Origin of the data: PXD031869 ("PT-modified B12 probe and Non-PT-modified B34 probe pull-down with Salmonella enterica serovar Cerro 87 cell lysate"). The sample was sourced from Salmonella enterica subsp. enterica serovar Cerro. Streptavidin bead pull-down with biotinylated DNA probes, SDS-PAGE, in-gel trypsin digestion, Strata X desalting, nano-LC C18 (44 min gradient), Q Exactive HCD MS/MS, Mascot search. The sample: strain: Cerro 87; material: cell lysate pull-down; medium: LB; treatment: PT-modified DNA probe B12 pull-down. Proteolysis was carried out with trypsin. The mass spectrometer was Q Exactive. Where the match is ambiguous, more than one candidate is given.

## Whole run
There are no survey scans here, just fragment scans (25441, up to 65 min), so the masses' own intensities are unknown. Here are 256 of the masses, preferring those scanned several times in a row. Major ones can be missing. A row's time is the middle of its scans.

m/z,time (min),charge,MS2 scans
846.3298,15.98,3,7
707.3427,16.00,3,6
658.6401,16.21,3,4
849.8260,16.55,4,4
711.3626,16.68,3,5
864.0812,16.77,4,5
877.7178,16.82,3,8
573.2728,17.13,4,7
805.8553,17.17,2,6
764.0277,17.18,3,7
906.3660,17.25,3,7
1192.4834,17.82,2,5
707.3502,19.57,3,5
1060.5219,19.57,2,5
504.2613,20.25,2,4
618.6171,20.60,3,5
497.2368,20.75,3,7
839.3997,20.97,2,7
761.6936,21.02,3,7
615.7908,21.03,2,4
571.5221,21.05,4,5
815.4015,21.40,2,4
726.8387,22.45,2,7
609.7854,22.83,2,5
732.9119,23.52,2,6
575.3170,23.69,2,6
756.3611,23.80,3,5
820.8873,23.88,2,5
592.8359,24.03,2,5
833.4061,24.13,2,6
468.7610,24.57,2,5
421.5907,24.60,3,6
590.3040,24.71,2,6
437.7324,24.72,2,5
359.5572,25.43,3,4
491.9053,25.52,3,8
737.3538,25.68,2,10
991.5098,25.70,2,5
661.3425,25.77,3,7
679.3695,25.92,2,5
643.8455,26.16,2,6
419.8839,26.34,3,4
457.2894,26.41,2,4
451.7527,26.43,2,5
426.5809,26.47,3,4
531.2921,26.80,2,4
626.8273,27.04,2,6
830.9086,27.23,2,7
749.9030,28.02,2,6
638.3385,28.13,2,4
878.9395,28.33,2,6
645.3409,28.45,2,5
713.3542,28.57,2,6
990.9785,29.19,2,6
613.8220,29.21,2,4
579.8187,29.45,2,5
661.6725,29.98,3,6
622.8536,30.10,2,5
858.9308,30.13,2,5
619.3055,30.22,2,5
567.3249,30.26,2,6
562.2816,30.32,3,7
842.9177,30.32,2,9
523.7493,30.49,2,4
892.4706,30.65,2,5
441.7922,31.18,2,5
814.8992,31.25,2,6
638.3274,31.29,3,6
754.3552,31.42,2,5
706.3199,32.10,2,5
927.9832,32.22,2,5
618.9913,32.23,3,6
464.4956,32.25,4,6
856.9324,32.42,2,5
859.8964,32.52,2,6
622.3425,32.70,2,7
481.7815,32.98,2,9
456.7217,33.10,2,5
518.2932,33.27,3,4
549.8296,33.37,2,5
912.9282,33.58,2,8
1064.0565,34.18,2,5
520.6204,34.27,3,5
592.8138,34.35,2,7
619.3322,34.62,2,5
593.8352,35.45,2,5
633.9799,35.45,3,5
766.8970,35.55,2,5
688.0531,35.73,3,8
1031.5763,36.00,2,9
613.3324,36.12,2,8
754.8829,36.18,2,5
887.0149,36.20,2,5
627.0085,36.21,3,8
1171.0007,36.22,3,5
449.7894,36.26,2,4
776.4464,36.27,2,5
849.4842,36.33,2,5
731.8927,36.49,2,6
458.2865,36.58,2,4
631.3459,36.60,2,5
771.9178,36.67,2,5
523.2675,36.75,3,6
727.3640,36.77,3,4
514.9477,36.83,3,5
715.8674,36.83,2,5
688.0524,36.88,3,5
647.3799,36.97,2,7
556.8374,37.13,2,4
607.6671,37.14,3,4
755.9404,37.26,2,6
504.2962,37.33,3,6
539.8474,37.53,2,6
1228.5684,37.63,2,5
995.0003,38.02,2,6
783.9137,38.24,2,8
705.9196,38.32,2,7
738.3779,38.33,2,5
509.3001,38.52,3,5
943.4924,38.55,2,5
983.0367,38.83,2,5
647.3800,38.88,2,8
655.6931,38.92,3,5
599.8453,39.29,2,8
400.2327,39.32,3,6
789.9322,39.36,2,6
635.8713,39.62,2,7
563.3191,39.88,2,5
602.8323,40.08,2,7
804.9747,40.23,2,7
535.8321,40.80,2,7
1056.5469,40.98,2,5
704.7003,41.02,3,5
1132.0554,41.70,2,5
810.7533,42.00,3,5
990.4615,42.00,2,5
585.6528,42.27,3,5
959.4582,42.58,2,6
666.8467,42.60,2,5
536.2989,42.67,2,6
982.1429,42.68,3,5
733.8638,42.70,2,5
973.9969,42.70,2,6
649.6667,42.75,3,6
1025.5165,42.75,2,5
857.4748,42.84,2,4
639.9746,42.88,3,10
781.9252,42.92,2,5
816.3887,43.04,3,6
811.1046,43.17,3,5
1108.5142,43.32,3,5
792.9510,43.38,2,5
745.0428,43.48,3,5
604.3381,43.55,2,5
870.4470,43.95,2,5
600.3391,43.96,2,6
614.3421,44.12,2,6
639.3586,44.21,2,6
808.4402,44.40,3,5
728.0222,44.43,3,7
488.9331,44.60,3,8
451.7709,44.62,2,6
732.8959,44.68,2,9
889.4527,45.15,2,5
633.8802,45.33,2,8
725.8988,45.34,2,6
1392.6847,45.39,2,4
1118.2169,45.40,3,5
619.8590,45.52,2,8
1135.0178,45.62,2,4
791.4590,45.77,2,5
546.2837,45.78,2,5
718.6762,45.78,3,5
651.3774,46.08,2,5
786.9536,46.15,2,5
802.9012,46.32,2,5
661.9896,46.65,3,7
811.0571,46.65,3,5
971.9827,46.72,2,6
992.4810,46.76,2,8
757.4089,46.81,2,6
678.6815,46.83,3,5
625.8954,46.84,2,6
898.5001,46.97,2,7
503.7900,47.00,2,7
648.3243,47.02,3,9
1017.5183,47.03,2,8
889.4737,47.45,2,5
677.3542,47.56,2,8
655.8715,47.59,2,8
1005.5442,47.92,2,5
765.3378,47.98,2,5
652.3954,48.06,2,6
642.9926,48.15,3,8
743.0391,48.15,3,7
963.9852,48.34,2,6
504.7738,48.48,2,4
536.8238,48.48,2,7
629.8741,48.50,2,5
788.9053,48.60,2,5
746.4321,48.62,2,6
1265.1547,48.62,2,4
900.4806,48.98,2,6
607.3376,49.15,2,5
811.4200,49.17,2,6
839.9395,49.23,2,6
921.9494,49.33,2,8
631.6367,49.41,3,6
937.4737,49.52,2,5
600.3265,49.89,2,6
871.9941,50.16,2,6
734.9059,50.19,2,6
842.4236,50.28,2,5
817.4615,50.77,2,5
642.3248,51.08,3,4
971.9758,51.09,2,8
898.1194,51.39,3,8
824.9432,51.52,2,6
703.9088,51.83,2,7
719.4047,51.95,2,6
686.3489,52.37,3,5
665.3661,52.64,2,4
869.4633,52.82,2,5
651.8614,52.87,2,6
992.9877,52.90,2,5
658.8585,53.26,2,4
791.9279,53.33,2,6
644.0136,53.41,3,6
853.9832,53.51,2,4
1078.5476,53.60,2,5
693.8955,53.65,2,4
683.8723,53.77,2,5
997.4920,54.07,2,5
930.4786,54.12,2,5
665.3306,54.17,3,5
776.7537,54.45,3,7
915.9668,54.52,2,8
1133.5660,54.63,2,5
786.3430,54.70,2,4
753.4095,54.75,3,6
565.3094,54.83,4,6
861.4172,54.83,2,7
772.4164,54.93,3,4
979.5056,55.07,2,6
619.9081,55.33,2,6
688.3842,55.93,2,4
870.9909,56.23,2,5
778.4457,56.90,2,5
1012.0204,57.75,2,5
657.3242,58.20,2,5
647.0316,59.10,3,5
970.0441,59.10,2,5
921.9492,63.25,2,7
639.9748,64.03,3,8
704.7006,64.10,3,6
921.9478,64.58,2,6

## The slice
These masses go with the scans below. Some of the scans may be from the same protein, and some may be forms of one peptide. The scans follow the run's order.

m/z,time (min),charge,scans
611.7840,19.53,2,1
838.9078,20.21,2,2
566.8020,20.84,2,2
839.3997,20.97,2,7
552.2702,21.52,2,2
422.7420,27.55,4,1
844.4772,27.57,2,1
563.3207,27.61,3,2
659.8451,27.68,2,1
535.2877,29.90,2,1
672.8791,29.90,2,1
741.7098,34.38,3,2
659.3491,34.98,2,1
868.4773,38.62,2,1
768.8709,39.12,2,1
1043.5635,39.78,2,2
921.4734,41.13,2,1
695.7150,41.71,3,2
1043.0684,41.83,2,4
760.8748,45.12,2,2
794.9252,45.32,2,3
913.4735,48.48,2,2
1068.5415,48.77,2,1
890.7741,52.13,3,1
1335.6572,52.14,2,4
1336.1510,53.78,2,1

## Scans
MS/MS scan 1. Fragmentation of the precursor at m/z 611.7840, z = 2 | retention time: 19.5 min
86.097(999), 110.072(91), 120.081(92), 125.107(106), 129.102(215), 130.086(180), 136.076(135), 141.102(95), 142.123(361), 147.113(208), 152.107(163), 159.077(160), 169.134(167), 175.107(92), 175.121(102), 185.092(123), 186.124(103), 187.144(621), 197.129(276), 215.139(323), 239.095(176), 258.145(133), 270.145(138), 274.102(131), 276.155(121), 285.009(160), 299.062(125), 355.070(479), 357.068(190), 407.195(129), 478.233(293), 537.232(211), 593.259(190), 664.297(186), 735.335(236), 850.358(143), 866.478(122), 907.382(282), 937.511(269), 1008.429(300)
Sequences that fit:
* LTTGDAADAMEK - 99%
From: HTH-type transcriptional activator IlvY (ilvY, P0A2Q2)
Ion assignments: 86.10: Imm-L/I | 129.10: y1-18 | 130.09: y1-17 | 147.11: y1 | 159.08: internal TG | 187.14: a2 | 197.13: b2-18 | 215.14: b2 | 258.15: y2-18 | 274.10: internal TGD | 276.16: y2 | 407.20: y3 | 478.23: y4 | 593.26: y5 | 664.30: y6 | 735.34: y7 | 850.36: y8 | 907.38: y9 | 1008.43: y10

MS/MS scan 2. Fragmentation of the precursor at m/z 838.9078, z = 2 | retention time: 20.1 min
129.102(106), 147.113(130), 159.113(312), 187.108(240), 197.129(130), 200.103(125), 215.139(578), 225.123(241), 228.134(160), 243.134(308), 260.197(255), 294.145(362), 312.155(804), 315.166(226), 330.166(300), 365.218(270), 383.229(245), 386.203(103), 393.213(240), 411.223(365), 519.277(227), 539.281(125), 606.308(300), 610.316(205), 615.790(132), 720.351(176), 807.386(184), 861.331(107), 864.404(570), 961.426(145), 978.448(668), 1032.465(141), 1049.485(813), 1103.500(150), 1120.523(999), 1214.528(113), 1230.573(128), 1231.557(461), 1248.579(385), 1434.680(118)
Sequences that fit:
* ELSVQAANGSNSGSDLK - 99%
From: Flagellin (A8D33_19445, A0A3V7NAT7)
Ion assignments: 129.10: y1-18 | 147.11: y1 | 159.11: internal SV-28 | 187.11: internal SV | 200.10: internal QA | 215.14: a2 | 225.12: b2-18 | 228.13: internal VQ | 243.13: b2 | 260.20: y2 | 312.16: b3-18 | 315.17: internal SVQ | 330.17: b3 | 386.20: internal SVQA | 411.22: b4-18 | 519.28: y5 | 539.28: b5-18 | 606.31: y6 | 610.32: b6-18 | 615.79: y13-18^2 | 720.35: y7 | 807.39: y8 | 864.40: y9 | 961.43: y10-17 | 978.45: y10 | 1032.47: y11-17 | 1049.49: y11 | 1103.50: y12-17 | 1120.52: y12 | 1230.57: y13-18 | 1231.56: y13-17 | 1248.58: y13 | 1434.68: y15

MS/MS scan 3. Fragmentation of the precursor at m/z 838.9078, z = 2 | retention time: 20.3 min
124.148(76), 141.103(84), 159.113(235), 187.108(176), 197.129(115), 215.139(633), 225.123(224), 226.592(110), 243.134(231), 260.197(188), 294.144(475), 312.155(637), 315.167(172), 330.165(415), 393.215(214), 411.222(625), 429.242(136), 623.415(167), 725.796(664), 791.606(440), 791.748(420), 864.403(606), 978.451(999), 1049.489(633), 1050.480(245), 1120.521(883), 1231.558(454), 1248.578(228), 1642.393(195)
The same precursor as scan 2 and at about the same time. Shared peaks include that scan's b2, b3, y2, y9, y10, y11, y12 and y13.
Sequences that fit:
* ELSVQAANGSNSGSDLK - 99%
From: Flagellin (A8D33_19445, A0A3V7NAT7)
Ion assignments: 159.11: internal SV-28 | 187.11: internal SV | 215.14: a2 | 225.12: b2-18 | 243.13: b2 | 260.20: y2 | 312.16: b3-18 | 315.17: internal SVQ | 330.17: b3 | 411.22: b4-18 | 429.24: b4 | 864.40: y9 | 978.45: y10 | 1049.49: y11 | 1120.52: y12 | 1231.56: y13-17 | 1248.58: y13

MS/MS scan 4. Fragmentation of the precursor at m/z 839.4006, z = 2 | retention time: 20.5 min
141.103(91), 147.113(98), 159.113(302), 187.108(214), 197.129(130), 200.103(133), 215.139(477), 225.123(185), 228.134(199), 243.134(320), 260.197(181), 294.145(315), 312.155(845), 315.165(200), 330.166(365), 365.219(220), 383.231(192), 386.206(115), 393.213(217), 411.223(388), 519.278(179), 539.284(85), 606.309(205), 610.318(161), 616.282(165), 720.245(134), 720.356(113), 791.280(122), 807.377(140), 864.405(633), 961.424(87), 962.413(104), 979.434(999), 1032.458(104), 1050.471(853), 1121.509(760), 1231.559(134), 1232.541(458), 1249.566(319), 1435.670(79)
Against scan 2, the neutral mass is about 0.99 Da heavier. Shared peaks include scan 2's b3, y1, y2, y5, y6, y7, y8 and y9. Moved by the same mass: that scan's y10 to 979.43, y11 to 1050.47, y12 to 1121.51, y13 to 1249.57, y15 to 1435.67.
Sequences that fit:
* ELSVQAAN[Deamidated]GSNSGSDLK - 99%
From: Flagellin (A8D33_19445, A0A3V7NAT7)
Ion assignments: 147.11: y1 | 159.11: internal SV-28 | 187.11: internal SV | 200.10: internal QA | 215.14: a2 | 225.12: b2-18 | 228.13: internal VQ | 243.13: b2 | 260.20: y2 | 312.16: b3-18 | 315.17: internal SVQ | 330.17: b3 | 386.21: internal SVQA | 411.22: b4-18 | 519.28: y5 | 539.28: b5-18 | 606.31: y6 | 610.32: b6-18 | 616.28: y13-18^2 | 720.36: y7 | 807.38: y8 | 864.41: y9 | 961.42: y10-18 | 962.41: y10-17 | 979.43: y10 | 1032.46: y11-18 | 1050.47: y11 | 1121.51: y12 | 1231.56: y13-18 | 1232.54: y13-17 | 1249.57: y13 | 1435.67: y15

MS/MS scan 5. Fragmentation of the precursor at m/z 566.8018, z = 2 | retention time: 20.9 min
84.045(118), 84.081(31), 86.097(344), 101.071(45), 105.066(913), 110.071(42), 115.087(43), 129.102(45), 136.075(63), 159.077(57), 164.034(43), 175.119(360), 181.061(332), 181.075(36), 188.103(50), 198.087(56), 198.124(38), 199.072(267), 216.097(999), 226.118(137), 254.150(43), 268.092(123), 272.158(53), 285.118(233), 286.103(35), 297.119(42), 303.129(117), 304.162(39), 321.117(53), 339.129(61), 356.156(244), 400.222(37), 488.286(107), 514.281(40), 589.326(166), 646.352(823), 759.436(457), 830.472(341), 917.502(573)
Sequences that fit:
* SQSALGTAIER - 99%
From: Flagellin (A8D33_19445, A0A3V7NAT7) (or a close relative)
Ion assignments: 84.05: Imm-E-18 | 86.10: Imm-L/I | 101.07: Imm-Q | 159.08: internal SA | 175.12: y1 | 188.10: a2 | 198.09: b2-18 | 199.07: b2-17 | 216.10: b2 | 254.15: internal SAL-18 | 272.16: internal SAL | 285.12: b3-18 | 286.10: b3-17 | 303.13: b3 | 304.16: y2 | 356.16: b4-18 | 400.22: y3-17 | 488.29: y4 | 514.28: y10-18^2 | 589.33: y5 | 646.35: y6 | 759.44: y7 | 830.47: y8 | 917.50: y9

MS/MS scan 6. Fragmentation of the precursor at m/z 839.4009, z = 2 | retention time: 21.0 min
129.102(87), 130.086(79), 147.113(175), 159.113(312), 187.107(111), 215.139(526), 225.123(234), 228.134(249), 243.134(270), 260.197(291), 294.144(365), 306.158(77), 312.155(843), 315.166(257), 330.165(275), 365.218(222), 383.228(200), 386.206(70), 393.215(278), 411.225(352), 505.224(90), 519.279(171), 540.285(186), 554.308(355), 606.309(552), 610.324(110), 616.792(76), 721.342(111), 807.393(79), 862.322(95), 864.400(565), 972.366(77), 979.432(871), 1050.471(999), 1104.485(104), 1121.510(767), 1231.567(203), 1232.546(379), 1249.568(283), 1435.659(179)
The same precursor as scan 4 and at about the same time. Shared peaks include that scan's y6, y8, y9, y10, y11, y12, y13 and y15.
Sequences that fit:
* ELSVQAAN[Deamidated]GSNSGSDLK - 99%
From: Flagellin (A8D33_19445, A0A3V7NAT7)
Ion assignments: 129.10: y1-18 | 130.09: y1-17 | 147.11: y1 | 159.11: internal SV-28 | 187.11: internal SV | 215.14: a2 | 225.12: b2-18 | 228.13: internal VQ | 243.13: b2 | 260.20: y2 | 312.16: b3-18 | 315.17: internal SVQ | 330.17: b3 | 386.21: internal SVQA | 411.23: b4-18 | 519.28: y5 | 606.31: y6 | 610.32: b6-18 | 807.39: y8 | 864.40: y9 | 979.43: y10 | 1050.47: y11 | 1104.49: y12-17 | 1121.51: y12 | 1231.57: y13-18 | 1232.55: y13-17 | 1249.57: y13 | 1435.66: y15

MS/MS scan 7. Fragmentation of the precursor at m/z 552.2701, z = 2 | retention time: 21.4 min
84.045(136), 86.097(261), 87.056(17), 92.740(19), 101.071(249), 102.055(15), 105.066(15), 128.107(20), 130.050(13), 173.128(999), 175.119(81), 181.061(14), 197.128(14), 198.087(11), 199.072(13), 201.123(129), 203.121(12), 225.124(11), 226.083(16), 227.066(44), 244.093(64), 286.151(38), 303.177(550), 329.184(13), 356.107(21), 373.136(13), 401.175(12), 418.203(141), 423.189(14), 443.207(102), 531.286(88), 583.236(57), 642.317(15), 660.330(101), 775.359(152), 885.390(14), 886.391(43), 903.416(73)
Sequences that fit:
* SIQDEIDQR - 99%
From: Flagellin (A8D33_19445, A0A3V7NAT7)
Ion assignments: 84.05: Imm-E-18 | 86.10: Imm-L/I | 101.07: Imm-Q | 102.06: Imm-E | 173.13: a2 | 175.12: y1 | 201.12: b2 | 244.09: internal QD | 286.15: y2-17 | 303.18: y2 | 329.18: b3 | 373.14: internal QDE | 401.18: y3-17 | 418.20: y3 | 443.21: y7-18^2 | 531.29: y4 | 642.32: y5-18 | 660.33: y5 | 775.36: y6 | 886.39: y7-17 | 903.42: y7

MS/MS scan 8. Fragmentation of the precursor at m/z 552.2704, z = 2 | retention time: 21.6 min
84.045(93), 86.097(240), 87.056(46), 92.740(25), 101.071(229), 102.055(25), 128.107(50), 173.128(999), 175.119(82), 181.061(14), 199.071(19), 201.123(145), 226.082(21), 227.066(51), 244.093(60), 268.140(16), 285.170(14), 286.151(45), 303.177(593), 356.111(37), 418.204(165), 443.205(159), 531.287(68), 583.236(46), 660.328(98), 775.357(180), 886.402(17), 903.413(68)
Same precursor as scan 7 and at about the same time. Recurring here: that scan's b2, y1, y2, y3, y4, y5, y6 and y7.
Sequences that fit:
* SIQDEIDQR - 99%
From: Flagellin (A8D33_19445, A0A3V7NAT7)
Ion assignments: 84.05: Imm-E-18 | 86.10: Imm-L/I | 101.07: Imm-Q | 102.06: Imm-E | 173.13: a2 | 175.12: y1 | 201.12: b2 | 244.09: internal QD | 286.15: y2-17 | 303.18: y2 | 418.20: y3 | 443.21: y7-18^2 | 531.29: y4 | 660.33: y5 | 775.36: y6 | 903.41: y7

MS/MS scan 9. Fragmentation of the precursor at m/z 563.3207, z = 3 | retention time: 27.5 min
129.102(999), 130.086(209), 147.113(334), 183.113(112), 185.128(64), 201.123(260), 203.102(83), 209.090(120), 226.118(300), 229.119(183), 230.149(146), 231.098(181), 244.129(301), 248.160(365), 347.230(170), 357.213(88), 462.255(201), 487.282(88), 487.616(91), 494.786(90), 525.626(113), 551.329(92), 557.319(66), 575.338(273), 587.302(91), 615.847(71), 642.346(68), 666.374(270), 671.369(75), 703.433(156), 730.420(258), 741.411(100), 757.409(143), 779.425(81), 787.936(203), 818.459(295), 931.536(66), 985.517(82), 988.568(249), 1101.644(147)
Sequences that fit:
* IDKTELGLDKLDVTK - 99%
From: Flagellin (A8D33_19445, A0A3V7NAT7)
Ion assignments: 129.10: y1-18 | 130.09: y1-17 | 147.11: y1 | 201.12: a2 | 203.10: internal TE-28 | 229.12: b2 | 230.15: y2-18 | 231.10: internal TE | 244.13: internal DK | 248.16: y2 | 347.23: y3 | 357.21: b3 | 462.26: y4 | 487.28: y13^3 | 487.62: y13^3+i | 494.79: y9^2 | 525.63: y14^3 | 551.33: y10^2 | 575.34: y5 | 587.30: b5 | 615.85: y11^2 | 666.37: y12^2 | 671.37: b12^2 | 703.43: y6 | 730.42: y13^2 | 757.41: b7 | 779.43: y14-17^2 | 787.94: y14^2 | 818.46: y7 | 931.54: y8 | 985.52: b9 | 988.57: y9 | 1101.64: y10

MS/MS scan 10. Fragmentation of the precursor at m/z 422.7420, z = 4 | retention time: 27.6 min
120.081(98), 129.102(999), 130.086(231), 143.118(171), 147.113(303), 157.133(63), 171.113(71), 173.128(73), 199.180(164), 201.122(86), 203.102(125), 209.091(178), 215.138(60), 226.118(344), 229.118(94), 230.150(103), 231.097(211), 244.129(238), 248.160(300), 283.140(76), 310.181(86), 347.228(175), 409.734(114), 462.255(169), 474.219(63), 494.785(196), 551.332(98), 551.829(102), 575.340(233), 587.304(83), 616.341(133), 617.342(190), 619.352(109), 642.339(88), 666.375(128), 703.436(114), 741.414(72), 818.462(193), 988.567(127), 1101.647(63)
Same neutral mass as scan 9, in a different charge state and at about the same time. Shared peaks include scan 9's y5, y6, y7, y9, y9^2, y10, y10^2 and y12^2.
Sequences that fit:
* IDKTELGLDKLDVTK - 99%
From: Flagellin (A8D33_19445, A0A3V7NAT7)
Ion assignments: 129.10: y1-18 | 130.09: y1-17 | 143.12: internal LG-28 | 147.11: y1 | 171.11: internal LG | 201.12: a2 | 203.10: internal TE-28 | 229.12: b2 | 230.15: y2-18 | 231.10: internal TE | 244.13: internal DK | 248.16: y2 | 347.23: y3 | 409.73: y7^2 | 462.26: y4 | 474.22: internal DKTE | 494.79: y9^2 | 551.33: y10^2 | 575.34: y5 | 587.30: b5 | 666.38: y12^2 | 703.44: y6 | 818.46: y7 | 988.57: y9 | 1101.65: y10

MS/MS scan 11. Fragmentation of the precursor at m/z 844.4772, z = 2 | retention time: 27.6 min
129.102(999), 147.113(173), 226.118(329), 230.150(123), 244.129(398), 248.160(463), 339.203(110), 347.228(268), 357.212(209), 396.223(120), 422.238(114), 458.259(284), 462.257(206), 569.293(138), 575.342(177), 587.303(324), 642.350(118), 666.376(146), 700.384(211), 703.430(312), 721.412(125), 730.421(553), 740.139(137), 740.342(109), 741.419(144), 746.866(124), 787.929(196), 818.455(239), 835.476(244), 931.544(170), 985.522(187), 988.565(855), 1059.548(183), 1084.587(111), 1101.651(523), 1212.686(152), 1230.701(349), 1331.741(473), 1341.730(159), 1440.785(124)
The same neutral mass as scan 9, in a different charge state and at about the same time. Recurring here: scan 9's y6, y7, y8, y9, y10, y12^2, y13^2 and y14^2.
Sequences that fit:
* IDKTELGLDKLDVTK - 99%
From: Flagellin (A8D33_19445, A0A3V7NAT7)
Ion assignments: 129.10: y1-18 | 147.11: y1 | 230.15: y2-18 | 244.13: internal DK | 248.16: y2 | 339.20: b3-18 | 347.23: y3 | 357.21: b3 | 458.26: b4 | 462.26: y4 | 569.29: b5-18 | 575.34: y5 | 587.30: b5 | 666.38: y12^2 | 700.38: b6 | 703.43: y6 | 721.41: y13-18^2 | 730.42: y13^2 | 787.93: y14^2 | 818.46: y7 | 835.48: p-18^2 | 931.54: y8 | 985.52: b9 | 988.57: y9 | 1101.65: y10 | 1212.69: y11-18 | 1230.70: y11 | 1331.74: y12 | 1341.73: b12 | 1440.79: b13

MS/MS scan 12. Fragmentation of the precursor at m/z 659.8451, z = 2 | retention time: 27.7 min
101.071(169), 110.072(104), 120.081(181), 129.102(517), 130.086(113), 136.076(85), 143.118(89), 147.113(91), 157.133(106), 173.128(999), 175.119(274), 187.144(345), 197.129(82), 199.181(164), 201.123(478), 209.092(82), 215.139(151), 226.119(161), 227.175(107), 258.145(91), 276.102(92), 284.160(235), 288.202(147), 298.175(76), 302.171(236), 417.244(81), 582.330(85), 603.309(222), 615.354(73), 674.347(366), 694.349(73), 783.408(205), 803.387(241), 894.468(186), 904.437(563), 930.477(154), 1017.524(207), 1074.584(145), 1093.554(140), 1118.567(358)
Sequences that fit:
* TVTLTEAGEELR - 99%
From: HTH-type transcriptional activator IlvY (ilvY, P0A2Q2)
Ion assignments: 173.13: a2 | 175.12: y1 | 187.14: internal TL-28 | 197.13: internal TL-18 | 201.12: b2 | 215.14: internal TL | 284.16: b3-18 | 288.20: y2 | 302.17: b3 | 417.24: y3 | 603.31: y5 | 674.35: y6 | 803.39: y7 | 904.44: y8 | 1017.52: y9 | 1118.57: y10

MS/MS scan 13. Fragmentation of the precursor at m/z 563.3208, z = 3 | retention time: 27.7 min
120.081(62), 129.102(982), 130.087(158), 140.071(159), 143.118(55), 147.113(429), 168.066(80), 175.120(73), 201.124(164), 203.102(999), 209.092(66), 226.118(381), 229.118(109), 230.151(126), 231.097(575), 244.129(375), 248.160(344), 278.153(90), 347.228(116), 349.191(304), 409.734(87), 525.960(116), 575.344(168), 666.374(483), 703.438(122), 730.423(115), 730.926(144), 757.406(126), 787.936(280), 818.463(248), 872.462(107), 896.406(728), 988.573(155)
Same precursor as scan 9 and at about the same time. Shared peaks include scan 9's y3, y5, y6, y7, y9, y12^2, y13^2 and y14^2.
Sequences that fit:
* IDKTELGLDKLDVTK - 99%
From: Flagellin (A8D33_19445, A0A3V7NAT7)
Ion assignments: 129.10: y1-18 | 130.09: y1-17 | 147.11: y1 | 201.12: a2 | 229.12: b2 | 230.15: y2-18 | 248.16: y2 | 347.23: y3 | 409.73: y7^2 | 575.34: y5 | 666.37: y12^2 | 703.44: y6 | 730.42: y13^2 | 730.93: y13^2+i | 757.41: b7 | 787.94: y14^2 | 818.46: y7 | 988.57: y9

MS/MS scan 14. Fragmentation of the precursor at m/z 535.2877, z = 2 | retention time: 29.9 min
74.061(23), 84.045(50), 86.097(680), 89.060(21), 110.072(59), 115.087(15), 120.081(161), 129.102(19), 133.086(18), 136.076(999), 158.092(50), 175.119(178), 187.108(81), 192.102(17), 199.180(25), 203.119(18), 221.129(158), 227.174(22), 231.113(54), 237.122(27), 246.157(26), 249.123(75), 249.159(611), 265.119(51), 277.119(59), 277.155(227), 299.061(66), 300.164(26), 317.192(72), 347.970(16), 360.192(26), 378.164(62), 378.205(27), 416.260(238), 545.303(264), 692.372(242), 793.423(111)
Sequences that fit:
* LYTFEVAAR - 99%
From: DNA-binding transcriptional regulator DsdC (dsdC, A0A2T9Q3C8)
Ion assignments: 74.06: Imm-T | 84.05: Imm-E-18 | 86.10: Imm-L/I | 120.08: Imm-F | 136.08: Imm-Y | 158.09: y1-17 | 175.12: y1 | 221.13: internal TF-28 | 231.11: internal TF-18 | 237.12: internal YT-28 | 246.16: y2 | 249.12: internal TF | 249.16: a2 | 265.12: internal YT | 277.12: internal FE | 277.16: b2 | 300.16: y3-17 | 317.19: y3 | 360.19: b3-18 | 378.16: internal TFE | 378.21: b3 | 416.26: y4 | 545.30: y5 | 692.37: y6 | 793.42: y7

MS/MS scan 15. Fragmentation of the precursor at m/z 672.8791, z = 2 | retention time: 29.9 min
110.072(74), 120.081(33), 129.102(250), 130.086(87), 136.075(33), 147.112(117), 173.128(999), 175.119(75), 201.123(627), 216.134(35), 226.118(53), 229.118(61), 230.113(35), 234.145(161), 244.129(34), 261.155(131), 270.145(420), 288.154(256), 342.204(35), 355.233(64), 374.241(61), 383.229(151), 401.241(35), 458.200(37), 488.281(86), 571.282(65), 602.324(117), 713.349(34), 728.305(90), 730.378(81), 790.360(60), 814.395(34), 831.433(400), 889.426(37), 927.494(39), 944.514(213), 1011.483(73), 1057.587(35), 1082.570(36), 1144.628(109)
Sequences that fit:
* SLSLLTQNNLNK - 99%
From: Flagellin (A8D33_19445, A0A3V7NAT7) (or a close relative)
Ion assignments: 129.10: y1-18 | 130.09: y1-17 | 147.11: y1 | 173.13: a2 | 201.12: b2 | 230.11: internal TQ | 244.13: y2-17 | 261.16: y2 | 270.15: b3-18 | 288.15: b3 | 374.24: y3 | 383.23: b4-18 | 401.24: b4 | 458.20: internal TQNN | 488.28: y4 | 602.32: y5 | 713.35: y6-17 | 730.38: y6 | 814.40: y7-17 | 831.43: y7 | 927.49: y8-17 | 944.51: y8 | 1057.59: y9 | 1144.63: y10

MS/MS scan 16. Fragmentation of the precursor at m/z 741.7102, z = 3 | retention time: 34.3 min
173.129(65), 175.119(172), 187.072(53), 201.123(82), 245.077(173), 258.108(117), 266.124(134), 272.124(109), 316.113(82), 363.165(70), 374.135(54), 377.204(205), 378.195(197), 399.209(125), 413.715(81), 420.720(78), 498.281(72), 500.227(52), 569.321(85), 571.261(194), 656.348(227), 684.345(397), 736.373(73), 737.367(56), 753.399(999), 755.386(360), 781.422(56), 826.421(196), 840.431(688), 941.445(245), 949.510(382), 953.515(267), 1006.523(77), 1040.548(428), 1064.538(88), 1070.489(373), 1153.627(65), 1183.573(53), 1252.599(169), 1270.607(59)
Sequences that fit:
* HQSFALAADELSLSPSAVSHR - 99%
From: DNA-binding transcriptional regulator DsdC (dsdC, A0A2T9Q3C8)
Ion assignments: 173.13: internal LS-28 | 175.12: y1 | 187.07: internal AD | 201.12: internal LS | 245.08: internal DE | 258.11: internal AAD | 266.12: b2 | 272.12: internal SPS | 316.11: internal ADE | 363.17: internal QSF | 377.20: y7^2 | 378.20: b7^2 | 399.21: y3 | 413.72: b8^2 | 420.72: y8^2 | 498.28: y4 | 500.23: b4 | 569.32: y5 | 571.26: b5 | 656.35: y6 | 684.35: b6 | 736.37: y7-17 | 737.37: b7-18 | 753.40: y7 | 755.39: b7 | 826.42: b8 | 840.43: y8 | 941.45: b9 | 953.52: y9 | 1040.55: y10 | 1070.49: b10 | 1153.63: y11 | 1183.57: b11 | 1252.60: b12-18 | 1270.61: b12

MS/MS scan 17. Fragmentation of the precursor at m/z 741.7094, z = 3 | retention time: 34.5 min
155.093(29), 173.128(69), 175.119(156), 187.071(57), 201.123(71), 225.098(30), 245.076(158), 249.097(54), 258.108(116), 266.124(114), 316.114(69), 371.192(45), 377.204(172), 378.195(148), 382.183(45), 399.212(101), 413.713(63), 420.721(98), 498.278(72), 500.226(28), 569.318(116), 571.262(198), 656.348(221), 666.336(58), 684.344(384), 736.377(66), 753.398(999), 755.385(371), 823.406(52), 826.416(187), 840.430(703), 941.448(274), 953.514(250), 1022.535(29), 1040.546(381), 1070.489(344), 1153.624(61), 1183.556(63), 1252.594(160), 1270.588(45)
Same precursor as scan 16 and at about the same time. Shared peaks include that scan's y6, y7, y7^2, y8, y8^2, y9, y10 and y11.
Sequences that fit:
* HQSFALAADELSLSPSAVSHR - 99%
From: DNA-binding transcriptional regulator DsdC (dsdC, A0A2T9Q3C8)
Ion assignments: 173.13: internal LS-28 | 175.12: y1 | 187.07: internal AD | 201.12: internal LS | 225.10: internal SH | 245.08: internal DE | 249.10: b2-17 | 258.11: internal AAD | 266.12: b2 | 316.11: internal ADE | 371.19: internal LAAD | 377.20: y7^2 | 378.20: b7^2 | 382.18: y3-17 | 399.21: y3 | 413.71: b8^2 | 420.72: y8^2 | 498.28: y4 | 500.23: b4 | 569.32: y5 | 571.26: b5 | 656.35: y6 | 666.34: b6-18 | 684.34: b6 | 736.38: y7-17 | 753.40: y7 | 755.39: b7 | 823.41: y8-17 | 826.42: b8 | 840.43: y8 | 941.45: b9 | 953.51: y9 | 1022.54: y10-18 | 1040.55: y10 | 1070.49: b10 | 1153.62: y11 | 1252.59: b12-18

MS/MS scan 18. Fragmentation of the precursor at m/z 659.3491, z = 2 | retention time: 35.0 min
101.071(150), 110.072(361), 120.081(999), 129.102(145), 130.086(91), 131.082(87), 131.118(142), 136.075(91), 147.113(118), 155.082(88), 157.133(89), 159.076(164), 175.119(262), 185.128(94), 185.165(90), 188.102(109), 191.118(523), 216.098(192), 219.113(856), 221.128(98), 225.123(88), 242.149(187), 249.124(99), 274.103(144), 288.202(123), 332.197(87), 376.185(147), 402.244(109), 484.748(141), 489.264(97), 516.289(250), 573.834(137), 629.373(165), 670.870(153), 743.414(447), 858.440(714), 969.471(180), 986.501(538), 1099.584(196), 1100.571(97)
Sequences that fit:
* FALQDNLNNLR - 99%
From: DNA-binding transcriptional regulator DsdC (dsdC, A0A2T9Q3C8)
Ion assignments: 101.07: Imm-Q | 120.08: Imm-F | 157.13: internal AL-28 | 175.12: y1 | 185.13: internal AL | 191.12: a2 | 219.11: b2 | 242.15: internal LQ | 288.20: y2 | 332.20: b3 | 402.24: y3 | 484.75: y8-18^2 | 516.29: y4 | 629.37: y5 | 743.41: y6 | 858.44: y7 | 969.47: y8-17 | 986.50: y8 | 1099.58: y9

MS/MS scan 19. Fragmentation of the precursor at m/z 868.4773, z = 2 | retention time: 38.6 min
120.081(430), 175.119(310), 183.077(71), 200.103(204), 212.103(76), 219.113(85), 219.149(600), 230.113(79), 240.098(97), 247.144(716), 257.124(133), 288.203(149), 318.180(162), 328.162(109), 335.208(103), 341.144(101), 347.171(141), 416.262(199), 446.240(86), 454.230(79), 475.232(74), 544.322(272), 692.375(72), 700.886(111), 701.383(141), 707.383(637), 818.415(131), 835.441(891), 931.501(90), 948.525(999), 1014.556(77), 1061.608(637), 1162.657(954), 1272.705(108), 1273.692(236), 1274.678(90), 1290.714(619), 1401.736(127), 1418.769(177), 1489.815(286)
Sequences that fit:
* VFAQQTLLQYQQLR - 99%
From: HTH-type transcriptional activator IlvY (ilvY, P0A2Q2)
Ion assignments: 120.08: Imm-F | 175.12: y1 | 200.10: internal AQ | 212.10: internal QT-18 | 219.11: internal FA | 219.15: a2 | 230.11: internal QT | 247.14: b2 | 257.12: internal QQ | 288.20: y2 | 318.18: b3 | 328.16: internal AQQ | 347.17: internal FAQ | 416.26: y3 | 446.24: b4 | 475.23: internal FAQQ | 544.32: y4 | 700.89: y11-18^2 | 701.38: y11-17^2 | 707.38: y5 | 818.42: y6-17 | 835.44: y6 | 931.50: y7-17 | 948.53: y7 | 1061.61: y8 | 1162.66: y9 | 1272.71: y10-18 | 1273.69: y10-17 | 1290.71: y10 | 1401.74: y11-17 | 1418.77: y11 | 1489.82: y12

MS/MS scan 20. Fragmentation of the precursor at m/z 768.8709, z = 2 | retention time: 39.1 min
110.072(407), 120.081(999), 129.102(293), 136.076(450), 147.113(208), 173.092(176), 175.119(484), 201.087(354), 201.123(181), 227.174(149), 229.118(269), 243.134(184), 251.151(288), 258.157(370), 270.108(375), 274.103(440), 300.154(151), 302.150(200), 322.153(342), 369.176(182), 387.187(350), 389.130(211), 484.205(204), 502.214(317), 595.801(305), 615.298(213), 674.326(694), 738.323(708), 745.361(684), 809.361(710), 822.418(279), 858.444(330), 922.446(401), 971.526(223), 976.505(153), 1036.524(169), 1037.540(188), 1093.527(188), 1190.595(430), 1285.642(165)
Sequences that fit:
* LDSGELIAPFGDM[Oxidation]R - 99%
From: DNA-binding transcriptional regulator DsdC (dsdC, A0A2T9Q3C8)
Ion assignments: 120.08: Imm-F | 175.12: y1 | 201.12: a2 | 229.12: b2 | 258.16: y2-64 | 274.10: internal SGE | 300.15: internal GEL | 302.15: internal PFG | 322.15: y2 | 387.19: internal SGEL | 389.13: internal DSGE | 484.21: b5-18 | 502.21: b5 | 615.30: b6 | 674.33: y6-64 | 738.32: y6 | 745.36: y7-64 | 809.36: y7 | 858.44: y8-64 | 922.45: y8 | 971.53: y9-64

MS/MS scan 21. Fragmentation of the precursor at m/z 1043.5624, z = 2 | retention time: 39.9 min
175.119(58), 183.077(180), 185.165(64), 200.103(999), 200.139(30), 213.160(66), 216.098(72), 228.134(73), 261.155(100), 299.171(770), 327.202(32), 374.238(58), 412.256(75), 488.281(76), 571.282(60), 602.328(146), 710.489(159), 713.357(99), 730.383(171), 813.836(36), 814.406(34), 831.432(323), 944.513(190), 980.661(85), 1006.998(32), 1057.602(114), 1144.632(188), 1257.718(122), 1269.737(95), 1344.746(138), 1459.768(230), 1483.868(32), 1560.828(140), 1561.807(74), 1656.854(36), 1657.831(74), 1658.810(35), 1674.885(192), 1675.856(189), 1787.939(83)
Compared with scan 15, this peptide measures about 741.37 Da heavier. Shared peaks include scan 15's y3, y4, y5, y6, y7, y8, y9 and y10.
Sequences that fit:
* AQVINTN[Deamidated]SLSLLTQNNLNK - 99%
From: Flagellin (A8D33_19445, A0A3V7NAT7) (or a close relative)
Ion assignments: 183.08: b2-17 | 185.17: internal VI-28 | 200.10: b2 | 200.14: internal QV-28 | 213.16: internal VI | 216.10: internal NT | 228.13: internal QV | 261.16: y2 | 299.17: b3 | 327.20: internal VIN | 374.24: y3 | 412.26: b4 | 488.28: y4 | 602.33: y5 | 713.36: y6-17 | 730.38: y6 | 814.41: y7-17 | 831.43: y7 | 944.51: y8 | 1057.60: y9 | 1144.63: y10 | 1257.72: y11 | 1344.75: y12 | 1459.77: y13 | 1560.83: y14 | 1656.85: y15-18 | 1657.83: y15-17 | 1674.89: y15 | 1787.94: y16

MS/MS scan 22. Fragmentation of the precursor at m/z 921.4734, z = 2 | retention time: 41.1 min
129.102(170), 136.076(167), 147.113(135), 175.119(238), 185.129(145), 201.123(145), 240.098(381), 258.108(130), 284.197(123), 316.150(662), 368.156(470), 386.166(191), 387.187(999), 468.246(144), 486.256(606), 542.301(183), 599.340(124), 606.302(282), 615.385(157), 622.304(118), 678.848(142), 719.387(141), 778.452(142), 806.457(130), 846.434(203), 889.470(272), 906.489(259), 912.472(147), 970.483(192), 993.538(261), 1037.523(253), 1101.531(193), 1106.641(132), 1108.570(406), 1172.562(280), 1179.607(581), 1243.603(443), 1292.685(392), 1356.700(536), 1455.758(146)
Sequences that fit:
* SDLAVIAAMNHIGVAM[Oxidation]GR - 98%
From: DNA-binding transcriptional regulator DsdC (dsdC, A0A2T9Q3C8)
Ion assignments: 175.12: y1 | 185.13: internal LA | 284.20: internal LAV | 316.15: b3 | 387.19: b4 | 468.25: b5-18 | 486.26: b5 | 542.30: y6-64 | 599.34: b6 | 606.30: y6 | 622.30: y12^2 | 678.85: y13^2 | 719.39: y7 | 889.47: p-64^2 | 906.49: y9-64 | 912.47: p-18^2 | 970.48: y9 | 1101.53: y10 | 1108.57: y11-64 | 1172.56: y11 | 1179.61: y12-64 | 1243.60: y12 | 1292.69: y13-64 | 1455.76: y14

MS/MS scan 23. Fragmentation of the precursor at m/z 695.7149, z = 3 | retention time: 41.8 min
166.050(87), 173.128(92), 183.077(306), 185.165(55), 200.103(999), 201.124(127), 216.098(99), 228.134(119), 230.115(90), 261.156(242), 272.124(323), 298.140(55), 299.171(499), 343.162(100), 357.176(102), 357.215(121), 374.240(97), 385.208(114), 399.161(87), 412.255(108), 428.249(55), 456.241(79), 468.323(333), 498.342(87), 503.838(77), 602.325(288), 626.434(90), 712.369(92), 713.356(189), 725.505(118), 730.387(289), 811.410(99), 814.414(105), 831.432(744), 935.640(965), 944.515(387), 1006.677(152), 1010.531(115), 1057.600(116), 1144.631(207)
Against scan 21, this peptide measures about 0.99 Da lighter. The peaks in common include scan 21's y2, y3, y5, y6, y7, y8, y9 and y10.
Sequences that fit:
* AQVINTNSLSLLTQNNLNK - 99%
From: Flagellin (A8D33_19445, A0A3V7NAT7) (or a close relative)
Ion assignments: 173.13: internal SL-28 | 183.08: b2-17 | 200.10: b2 | 201.12: internal SL | 216.10: internal NT | 228.13: internal QV | 230.12: internal TQ | 261.16: y2 | 299.17: b3 | 357.22: y3-17 | 374.24: y3 | 412.26: b4 | 428.25: internal VINT | 602.33: y5 | 713.36: y6-17 | 730.39: y6 | 831.43: y7 | 944.52: y8 | 1010.53: b10-18 | 1057.60: y9 | 1144.63: y10

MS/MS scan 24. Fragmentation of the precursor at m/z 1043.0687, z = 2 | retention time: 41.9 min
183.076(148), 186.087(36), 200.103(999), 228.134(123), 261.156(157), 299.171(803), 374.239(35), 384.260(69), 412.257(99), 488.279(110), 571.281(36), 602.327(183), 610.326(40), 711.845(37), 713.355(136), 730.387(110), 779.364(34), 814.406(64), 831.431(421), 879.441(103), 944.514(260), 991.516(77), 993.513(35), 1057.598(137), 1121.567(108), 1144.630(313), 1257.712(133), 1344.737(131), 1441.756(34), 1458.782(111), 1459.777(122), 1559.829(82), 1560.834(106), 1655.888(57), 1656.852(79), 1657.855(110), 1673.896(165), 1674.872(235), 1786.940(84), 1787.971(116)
Same neutral mass as scan 23, in a different charge state and at about the same time. Shared peaks include that scan's y2, y3, y5, y6, y7, y8, y9 and y10.
Sequences that fit:
* AQVINTNSLSLLTQNNLNK - 99%
From: Flagellin (A8D33_19445, A0A3V7NAT7) (or a close relative)
Ion assignments: 183.08: b2-17 | 200.10: b2 | 228.13: internal QV | 261.16: y2 | 299.17: b3 | 374.24: y3 | 384.26: a4 | 412.26: b4 | 488.28: y4 | 602.33: y5 | 610.33: b6-17 | 713.36: y6-17 | 730.39: y6 | 814.41: y7-17 | 831.43: y7 | 944.51: y8 | 1057.60: y9 | 1144.63: y10 | 1257.71: y11 | 1344.74: y12 | 1441.76: y13-17 | 1458.78: y13 | 1459.78: y13+i | 1559.83: y14 | 1560.83: y14+i | 1655.89: y15-18 | 1656.85: y15-17 | 1657.86: y15-17+i | 1673.90: y15 | 1786.94: y16

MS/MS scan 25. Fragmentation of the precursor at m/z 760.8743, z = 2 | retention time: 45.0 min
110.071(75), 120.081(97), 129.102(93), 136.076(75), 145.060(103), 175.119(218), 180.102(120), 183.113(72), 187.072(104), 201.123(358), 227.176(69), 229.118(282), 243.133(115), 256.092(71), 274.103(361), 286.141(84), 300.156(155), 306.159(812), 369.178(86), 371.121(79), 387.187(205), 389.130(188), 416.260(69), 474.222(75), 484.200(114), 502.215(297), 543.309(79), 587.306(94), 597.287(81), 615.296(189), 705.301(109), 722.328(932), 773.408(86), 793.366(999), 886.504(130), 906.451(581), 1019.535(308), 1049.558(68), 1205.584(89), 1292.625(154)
Compared with scan 20, the neutral mass is about 15.99 Da lighter. Recurring here: that scan's b2, b5, b6 and y1. Shifted by that mass: that scan's y2 to 306.16, y6 to 722.33, y7 to 793.37, y8 to 906.45.
Sequences that fit:
* LDSGELIAPFGDMR - 99%
From: DNA-binding transcriptional regulator DsdC (dsdC, A0A2T9Q3C8)
Ion assignments: 120.08: Imm-F | 145.06: internal SG | 175.12: y1 | 187.07: internal GE | 201.12: a2 | 227.18: internal LI | 229.12: b2 | 243.13: internal EL | 256.09: internal SGE-18 | 274.10: internal SGE | 300.16: internal GEL | 306.16: y2 | 387.19: internal SGEL | 389.13: internal DSGE | 474.22: a5 | 484.20: b5-18 | 502.22: b5 | 587.31: a6 | 597.29: b6-18 | 615.30: b6 | 705.30: y6-17 | 722.33: y6 | 793.37: y7 | 906.45: y8 | 1019.54: y9 | 1292.63: y12

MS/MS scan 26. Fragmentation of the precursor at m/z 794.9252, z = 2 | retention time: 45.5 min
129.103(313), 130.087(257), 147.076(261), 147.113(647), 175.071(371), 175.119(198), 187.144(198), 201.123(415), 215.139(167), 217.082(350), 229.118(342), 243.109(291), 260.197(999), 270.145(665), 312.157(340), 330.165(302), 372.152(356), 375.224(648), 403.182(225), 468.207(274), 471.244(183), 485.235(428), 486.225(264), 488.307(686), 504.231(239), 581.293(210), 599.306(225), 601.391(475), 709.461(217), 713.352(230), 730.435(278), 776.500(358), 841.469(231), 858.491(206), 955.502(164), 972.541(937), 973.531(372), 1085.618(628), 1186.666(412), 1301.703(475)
Sequences that fit:
* SSLDTLNQEILDIK - 99%
From: DNA-binding transcriptional regulator DsdC (dsdC, A0A2T9Q3C8)
Ion assignments: 129.10: y1-18 | 130.09: y1-17 | 147.08: a2 | 147.11: y1 | 175.07: b2 | 187.14: internal TL-28 | 201.12: internal SL | 215.14: internal TL | 217.08: internal DT | 229.12: internal LD | 243.11: internal NQ | 260.20: y2 | 270.15: b3-18 | 312.16: internal LDT-18 | 330.17: internal LDT | 372.15: internal NQE | 375.22: y3 | 403.18: b4 | 471.24: internal EILD | 485.24: internal LNQE | 486.23: b5-18 | 488.31: y4 | 504.23: b5 | 599.31: b6-18 | 601.39: y5 | 713.35: b7-18 | 730.44: y6 | 841.47: y7-17 | 858.49: y7 | 955.50: y8-17 | 972.54: y8 | 1085.62: y9 | 1186.67: y10 | 1301.70: y11

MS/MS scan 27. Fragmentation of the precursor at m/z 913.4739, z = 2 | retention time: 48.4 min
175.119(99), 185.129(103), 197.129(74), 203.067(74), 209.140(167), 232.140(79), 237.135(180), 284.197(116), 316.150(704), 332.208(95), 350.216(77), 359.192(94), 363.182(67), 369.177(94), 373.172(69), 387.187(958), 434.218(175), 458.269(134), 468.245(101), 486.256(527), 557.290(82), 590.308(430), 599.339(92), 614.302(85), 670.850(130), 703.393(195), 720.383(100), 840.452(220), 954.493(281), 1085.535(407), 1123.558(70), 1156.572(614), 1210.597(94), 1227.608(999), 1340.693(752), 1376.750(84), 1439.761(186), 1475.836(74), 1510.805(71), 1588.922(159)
Against scan 22, this peptide measures about 16.00 Da lighter. The peaks in common include that scan's b3, b4, b5, b6 and y1. Moved by the same mass: scan 22's y6 to 590.31, y7 to 703.39, y9 to 954.49, y10 to 1085.54, y11 to 1156.57.
Sequences that fit:
* SDLAVIAAMNHIGVAMGR - 99%
From: DNA-binding transcriptional regulator DsdC (dsdC, A0A2T9Q3C8)
Ion assignments: 175.12: y1 | 185.13: internal LA | 203.07: b2 | 232.14: y2 | 284.20: internal LAV | 316.15: b3 | 359.19: a4 | 363.18: y3 | 369.18: b4-18 | 387.19: b4 | 434.22: y4 | 468.25: b5-18 | 486.26: b5 | 590.31: y6 | 599.34: b6 | 614.30: y12^2 | 670.85: y13^2 | 703.39: y7 | 720.38: y14^2 | 840.45: y8 | 954.49: y9 | 1085.54: y10 | 1123.56: b11 | 1156.57: y11 | 1227.61: y12 | 1340.69: y13 | 1439.76: y14 | 1510.81: y15

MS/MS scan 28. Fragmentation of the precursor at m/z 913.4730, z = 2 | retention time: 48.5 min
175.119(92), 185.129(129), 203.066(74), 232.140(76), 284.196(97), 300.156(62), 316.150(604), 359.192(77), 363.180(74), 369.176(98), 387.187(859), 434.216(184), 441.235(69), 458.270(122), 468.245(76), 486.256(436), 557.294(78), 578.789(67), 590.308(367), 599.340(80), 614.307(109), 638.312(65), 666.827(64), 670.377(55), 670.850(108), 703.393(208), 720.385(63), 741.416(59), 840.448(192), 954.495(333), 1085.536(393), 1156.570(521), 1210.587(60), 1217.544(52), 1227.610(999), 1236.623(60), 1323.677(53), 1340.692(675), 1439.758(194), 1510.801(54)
The same precursor as scan 27 and at about the same time. Shared peaks include that scan's y11, y12, y12^2, y13, y13^2, y14, y14^2 and y15.
Sequences that fit:
* SDLAVIAAMNHIGVAMGR - 99%
From: DNA-binding transcriptional regulator DsdC (dsdC, A0A2T9Q3C8)
Ion assignments: 175.12: y1 | 185.13: internal LA | 203.07: b2 | 232.14: y2 | 284.20: internal LAV | 300.16: internal DLA | 316.15: b3 | 359.19: a4 | 363.18: y3 | 369.18: b4-18 | 387.19: b4 | 434.22: y4 | 468.25: b5-18 | 486.26: b5 | 578.79: y11^2 | 590.31: y6 | 599.34: b6 | 614.31: y12^2 | 670.38: b7 | 670.85: y13^2 | 703.39: y7 | 720.39: y14^2 | 741.42: b8 | 840.45: y8 | 954.50: y9 | 1085.54: y10 | 1156.57: y11 | 1210.59: y12-17 | 1227.61: y12 | 1323.68: y13-17 | 1340.69: y13 | 1439.76: y14 | 1510.80: y15

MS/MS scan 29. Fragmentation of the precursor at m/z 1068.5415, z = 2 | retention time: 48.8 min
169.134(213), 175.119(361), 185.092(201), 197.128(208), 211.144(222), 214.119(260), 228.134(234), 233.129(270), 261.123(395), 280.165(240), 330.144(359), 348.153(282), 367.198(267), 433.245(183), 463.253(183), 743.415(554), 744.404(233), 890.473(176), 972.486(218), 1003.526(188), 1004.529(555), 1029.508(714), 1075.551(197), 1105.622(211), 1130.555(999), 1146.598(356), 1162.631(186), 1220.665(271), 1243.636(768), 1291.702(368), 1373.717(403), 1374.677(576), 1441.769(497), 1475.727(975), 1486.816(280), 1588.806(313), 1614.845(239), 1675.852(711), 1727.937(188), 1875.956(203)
Sequences that fit:
* YPSISLTMLTGNDNVNLQR - 99%
From: DNA-binding transcriptional regulator DsdC (dsdC, A0A2T9Q3C8)
Ion assignments: 175.12: y1 | 185.09: internal PS | 214.12: internal NV | 228.13: internal NL | 233.13: a2 | 261.12: b2 | 330.14: b3-18 | 348.15: b3 | 743.42: y6 | 972.49: y8 | 1029.51: y9 | 1130.56: y10 | 1243.64: y11 | 1374.68: y12 | 1475.73: y13 | 1588.81: y14 | 1675.85: y15 | 1875.96: y17

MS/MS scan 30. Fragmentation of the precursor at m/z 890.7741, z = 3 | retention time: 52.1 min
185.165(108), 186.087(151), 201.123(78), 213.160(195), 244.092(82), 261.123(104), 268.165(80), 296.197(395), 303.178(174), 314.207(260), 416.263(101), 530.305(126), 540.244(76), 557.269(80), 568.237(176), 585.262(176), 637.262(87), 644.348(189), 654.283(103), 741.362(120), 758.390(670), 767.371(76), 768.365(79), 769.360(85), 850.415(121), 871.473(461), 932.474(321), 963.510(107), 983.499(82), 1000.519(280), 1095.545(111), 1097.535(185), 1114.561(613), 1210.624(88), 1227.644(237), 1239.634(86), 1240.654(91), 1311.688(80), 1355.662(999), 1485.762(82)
Sequences that fit:
* NANDGISIAQTTEGALNEINNNLQR - 90%
From: Flagellin (A8D33_19445, A0A3V7NAT7) (or a close relative)
Ion assignments: 186.09: b2 | 201.12: internal IS | 244.09: internal NE | 296.20: internal ISI-18 | 303.18: y2 | 314.21: internal ISI | 416.26: y3 | 530.31: y4 | 557.27: a6 | 568.24: b6-17 | 585.26: b6 | 644.35: y5 | 654.28: b7-18 | 741.36: y6-17 | 758.39: y6 | 767.37: b8-18 | 871.47: y7 | 983.50: y8-17 | 1000.52: y8 | 1097.54: y9-17 | 1114.56: y9 | 1210.62: y10-17 | 1227.64: y10

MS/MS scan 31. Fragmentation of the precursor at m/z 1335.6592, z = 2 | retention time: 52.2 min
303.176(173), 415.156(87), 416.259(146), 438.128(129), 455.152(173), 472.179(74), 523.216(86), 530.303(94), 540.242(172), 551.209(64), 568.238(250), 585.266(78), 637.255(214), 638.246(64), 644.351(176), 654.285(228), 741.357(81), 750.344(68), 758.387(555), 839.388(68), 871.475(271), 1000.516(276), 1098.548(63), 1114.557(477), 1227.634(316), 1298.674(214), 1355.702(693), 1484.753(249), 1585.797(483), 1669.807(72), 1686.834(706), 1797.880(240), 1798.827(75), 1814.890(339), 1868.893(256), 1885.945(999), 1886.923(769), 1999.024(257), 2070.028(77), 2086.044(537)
Same neutral mass as scan 30, at another charge and at about the same time. The peaks in common include scan 30's y3, y4, y5, y6, y7, y8, y9 and y10.
Sequences that fit:
* NANDGISIAQTTEGALNEINNNLQR - 99%
From: Flagellin (A8D33_19445, A0A3V7NAT7) (or a close relative)
Ion assignments: 303.18: y2 | 415.16: b4 | 416.26: y3 | 455.15: b5-17 | 472.18: b5 | 530.30: y4 | 568.24: b6-17 | 585.27: b6 | 644.35: y5 | 654.29: b7-18 | 741.36: y6-17 | 758.39: y6 | 839.39: b9-17 | 871.48: y7 | 1000.52: y8 | 1114.56: y9 | 1227.63: y10 | 1298.67: y11 | 1355.70: y12 | 1484.75: y13 | 1585.80: y14 | 1669.81: y15-17 | 1686.83: y15 | 1797.88: y16-17 | 1814.89: y16 | 1868.89: y17-17 | 1885.95: y17 | 1999.02: y18 | 2086.04: y19

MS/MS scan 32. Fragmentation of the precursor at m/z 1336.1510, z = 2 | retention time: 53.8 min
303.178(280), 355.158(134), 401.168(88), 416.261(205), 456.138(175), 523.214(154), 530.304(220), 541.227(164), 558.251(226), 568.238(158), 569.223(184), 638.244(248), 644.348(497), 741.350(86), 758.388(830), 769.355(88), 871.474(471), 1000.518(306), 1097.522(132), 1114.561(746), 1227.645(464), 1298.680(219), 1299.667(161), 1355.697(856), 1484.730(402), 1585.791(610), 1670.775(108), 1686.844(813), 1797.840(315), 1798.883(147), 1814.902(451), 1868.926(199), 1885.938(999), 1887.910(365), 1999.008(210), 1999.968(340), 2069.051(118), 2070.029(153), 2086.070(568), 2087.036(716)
Compared with scan 31, the neutral mass is about 0.98 Da heavier. Shared peaks include scan 31's y11, y12, y14, y15, y16, y17, y18 and y19.
Sequences that fit:
* NAN[Deamidated]DGISIAQTTEGALNEINNNLQR - 80%
* N[Deamidated]ANDGISIAQTTEGALNEINNNLQR - 10%
The peaks do not settle the modification site.
From: Flagellin (A8D33_19445, A0A3V7NAT7) (or a close relative)
Ion assignments under the best match: 303.18: y2 | 401.17: internal N[Deamidated]DGI | 416.26: y3 | 456.14: b5-17 | 530.30: y4 | 568.24: b6-18 | 569.22: b6-17 | 644.35: y5 | 758.39: y6 | 871.47: y7 | 1000.52: y8 | 1114.56: y9 | 1227.65: y10 | 1298.68: y11 | 1355.70: y12 | 1585.79: y14 | 1686.84: y15 | 1814.90: y16 | 1868.93: y17-17 | 1885.94: y17 | 1999.01: y18 | 2086.07: y19

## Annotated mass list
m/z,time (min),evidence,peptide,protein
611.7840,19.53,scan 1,LTTGDAADAMEK,ilvY
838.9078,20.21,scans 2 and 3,ELSVQAANGSNSGSDLK,Flagellin (A0A3V7NAT7)
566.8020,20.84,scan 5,SQSALGTAIER,Flagellin (A0A3V7NAT7) (or a close relative)
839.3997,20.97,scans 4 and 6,ELSVQAAN[Deamidated]GSNSGSDLK,Flagellin (A0A3V7NAT7)
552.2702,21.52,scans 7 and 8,SIQDEIDQR,Flagellin (A0A3V7NAT7)
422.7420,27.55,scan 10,IDKTELGLDKLDVTK,Flagellin (A0A3V7NAT7)
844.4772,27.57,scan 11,IDKTELGLDKLDVTK,Flagellin (A0A3V7NAT7)
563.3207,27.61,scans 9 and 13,IDKTELGLDKLDVTK,Flagellin (A0A3V7NAT7)
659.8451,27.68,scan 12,TVTLTEAGEELR,ilvY
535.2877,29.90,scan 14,LYTFEVAAR,dsdC
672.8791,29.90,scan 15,SLSLLTQNNLNK,Flagellin (A0A3V7NAT7) (or a close relative)
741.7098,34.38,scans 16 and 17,HQSFALAADELSLSPSAVSHR,dsdC
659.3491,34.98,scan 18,FALQDNLNNLR,dsdC
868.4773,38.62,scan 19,VFAQQTLLQYQQLR,ilvY
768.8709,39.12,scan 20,LDSGELIAPFGDM[Oxidation]R,dsdC
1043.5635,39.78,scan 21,AQVINTN[Deamidated]SLSLLTQNNLNK,Flagellin (A0A3V7NAT7) (or a close relative)
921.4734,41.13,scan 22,SDLAVIAAMNHIGVAM[Oxidation]GR,dsdC
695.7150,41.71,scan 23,AQVINTNSLSLLTQNNLNK,Flagellin (A0A3V7NAT7) (or a close relative)
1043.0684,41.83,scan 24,AQVINTNSLSLLTQNNLNK,Flagellin (A0A3V7NAT7) (or a close relative)
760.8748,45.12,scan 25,LDSGELIAPFGDMR,dsdC
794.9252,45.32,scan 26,SSLDTLNQEILDIK,dsdC
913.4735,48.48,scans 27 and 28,SDLAVIAAMNHIGVAMGR,dsdC
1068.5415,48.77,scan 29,YPSISLTMLTGNDNVNLQR,dsdC
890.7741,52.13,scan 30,NANDGISIAQTTEGALNEINNNLQR,Flagellin (A0A3V7NAT7) (or a close relative)
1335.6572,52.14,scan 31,NANDGISIAQTTEGALNEINNNLQR,Flagellin (A0A3V7NAT7) (or a close relative)
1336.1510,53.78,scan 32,NAN[Deamidated]DGISIAQTTEGALNEINNNLQR (site uncertain),Flagellin (A0A3V7NAT7) (or a close relative)

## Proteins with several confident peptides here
- Scans 1, 12 and 19: 3 peptides of HTH-type transcriptional activator IlvY (ilvY, P0A2Q2). These scans cover residues 54-79 and 124-135 of its 295 residues.
- Scans 2, 3, 4, 5, 6, 7, 8, 9, 10, 11, 13, 15, 21, 23, 24, 30, 31 and 32: 7 peptides of Flagellin (A8D33_19445, A0A3V7NAT7). These scans cover residues 2-31, 67-91, 94-119 and 163-177 of its 422 residues. 4 of the peptides could also come from a close relative.
- Scans 14, 16, 17, 18, 20, 22, 25, 26, 27, 28 and 29: 7 peptides of DNA-binding transcriptional regulator DsdC (dsdC, A0A2T9Q3C8). These scans cover residues 20-49, 84-97, 129-147, 186-196, 238-255 and 263-276 of its 307 residues.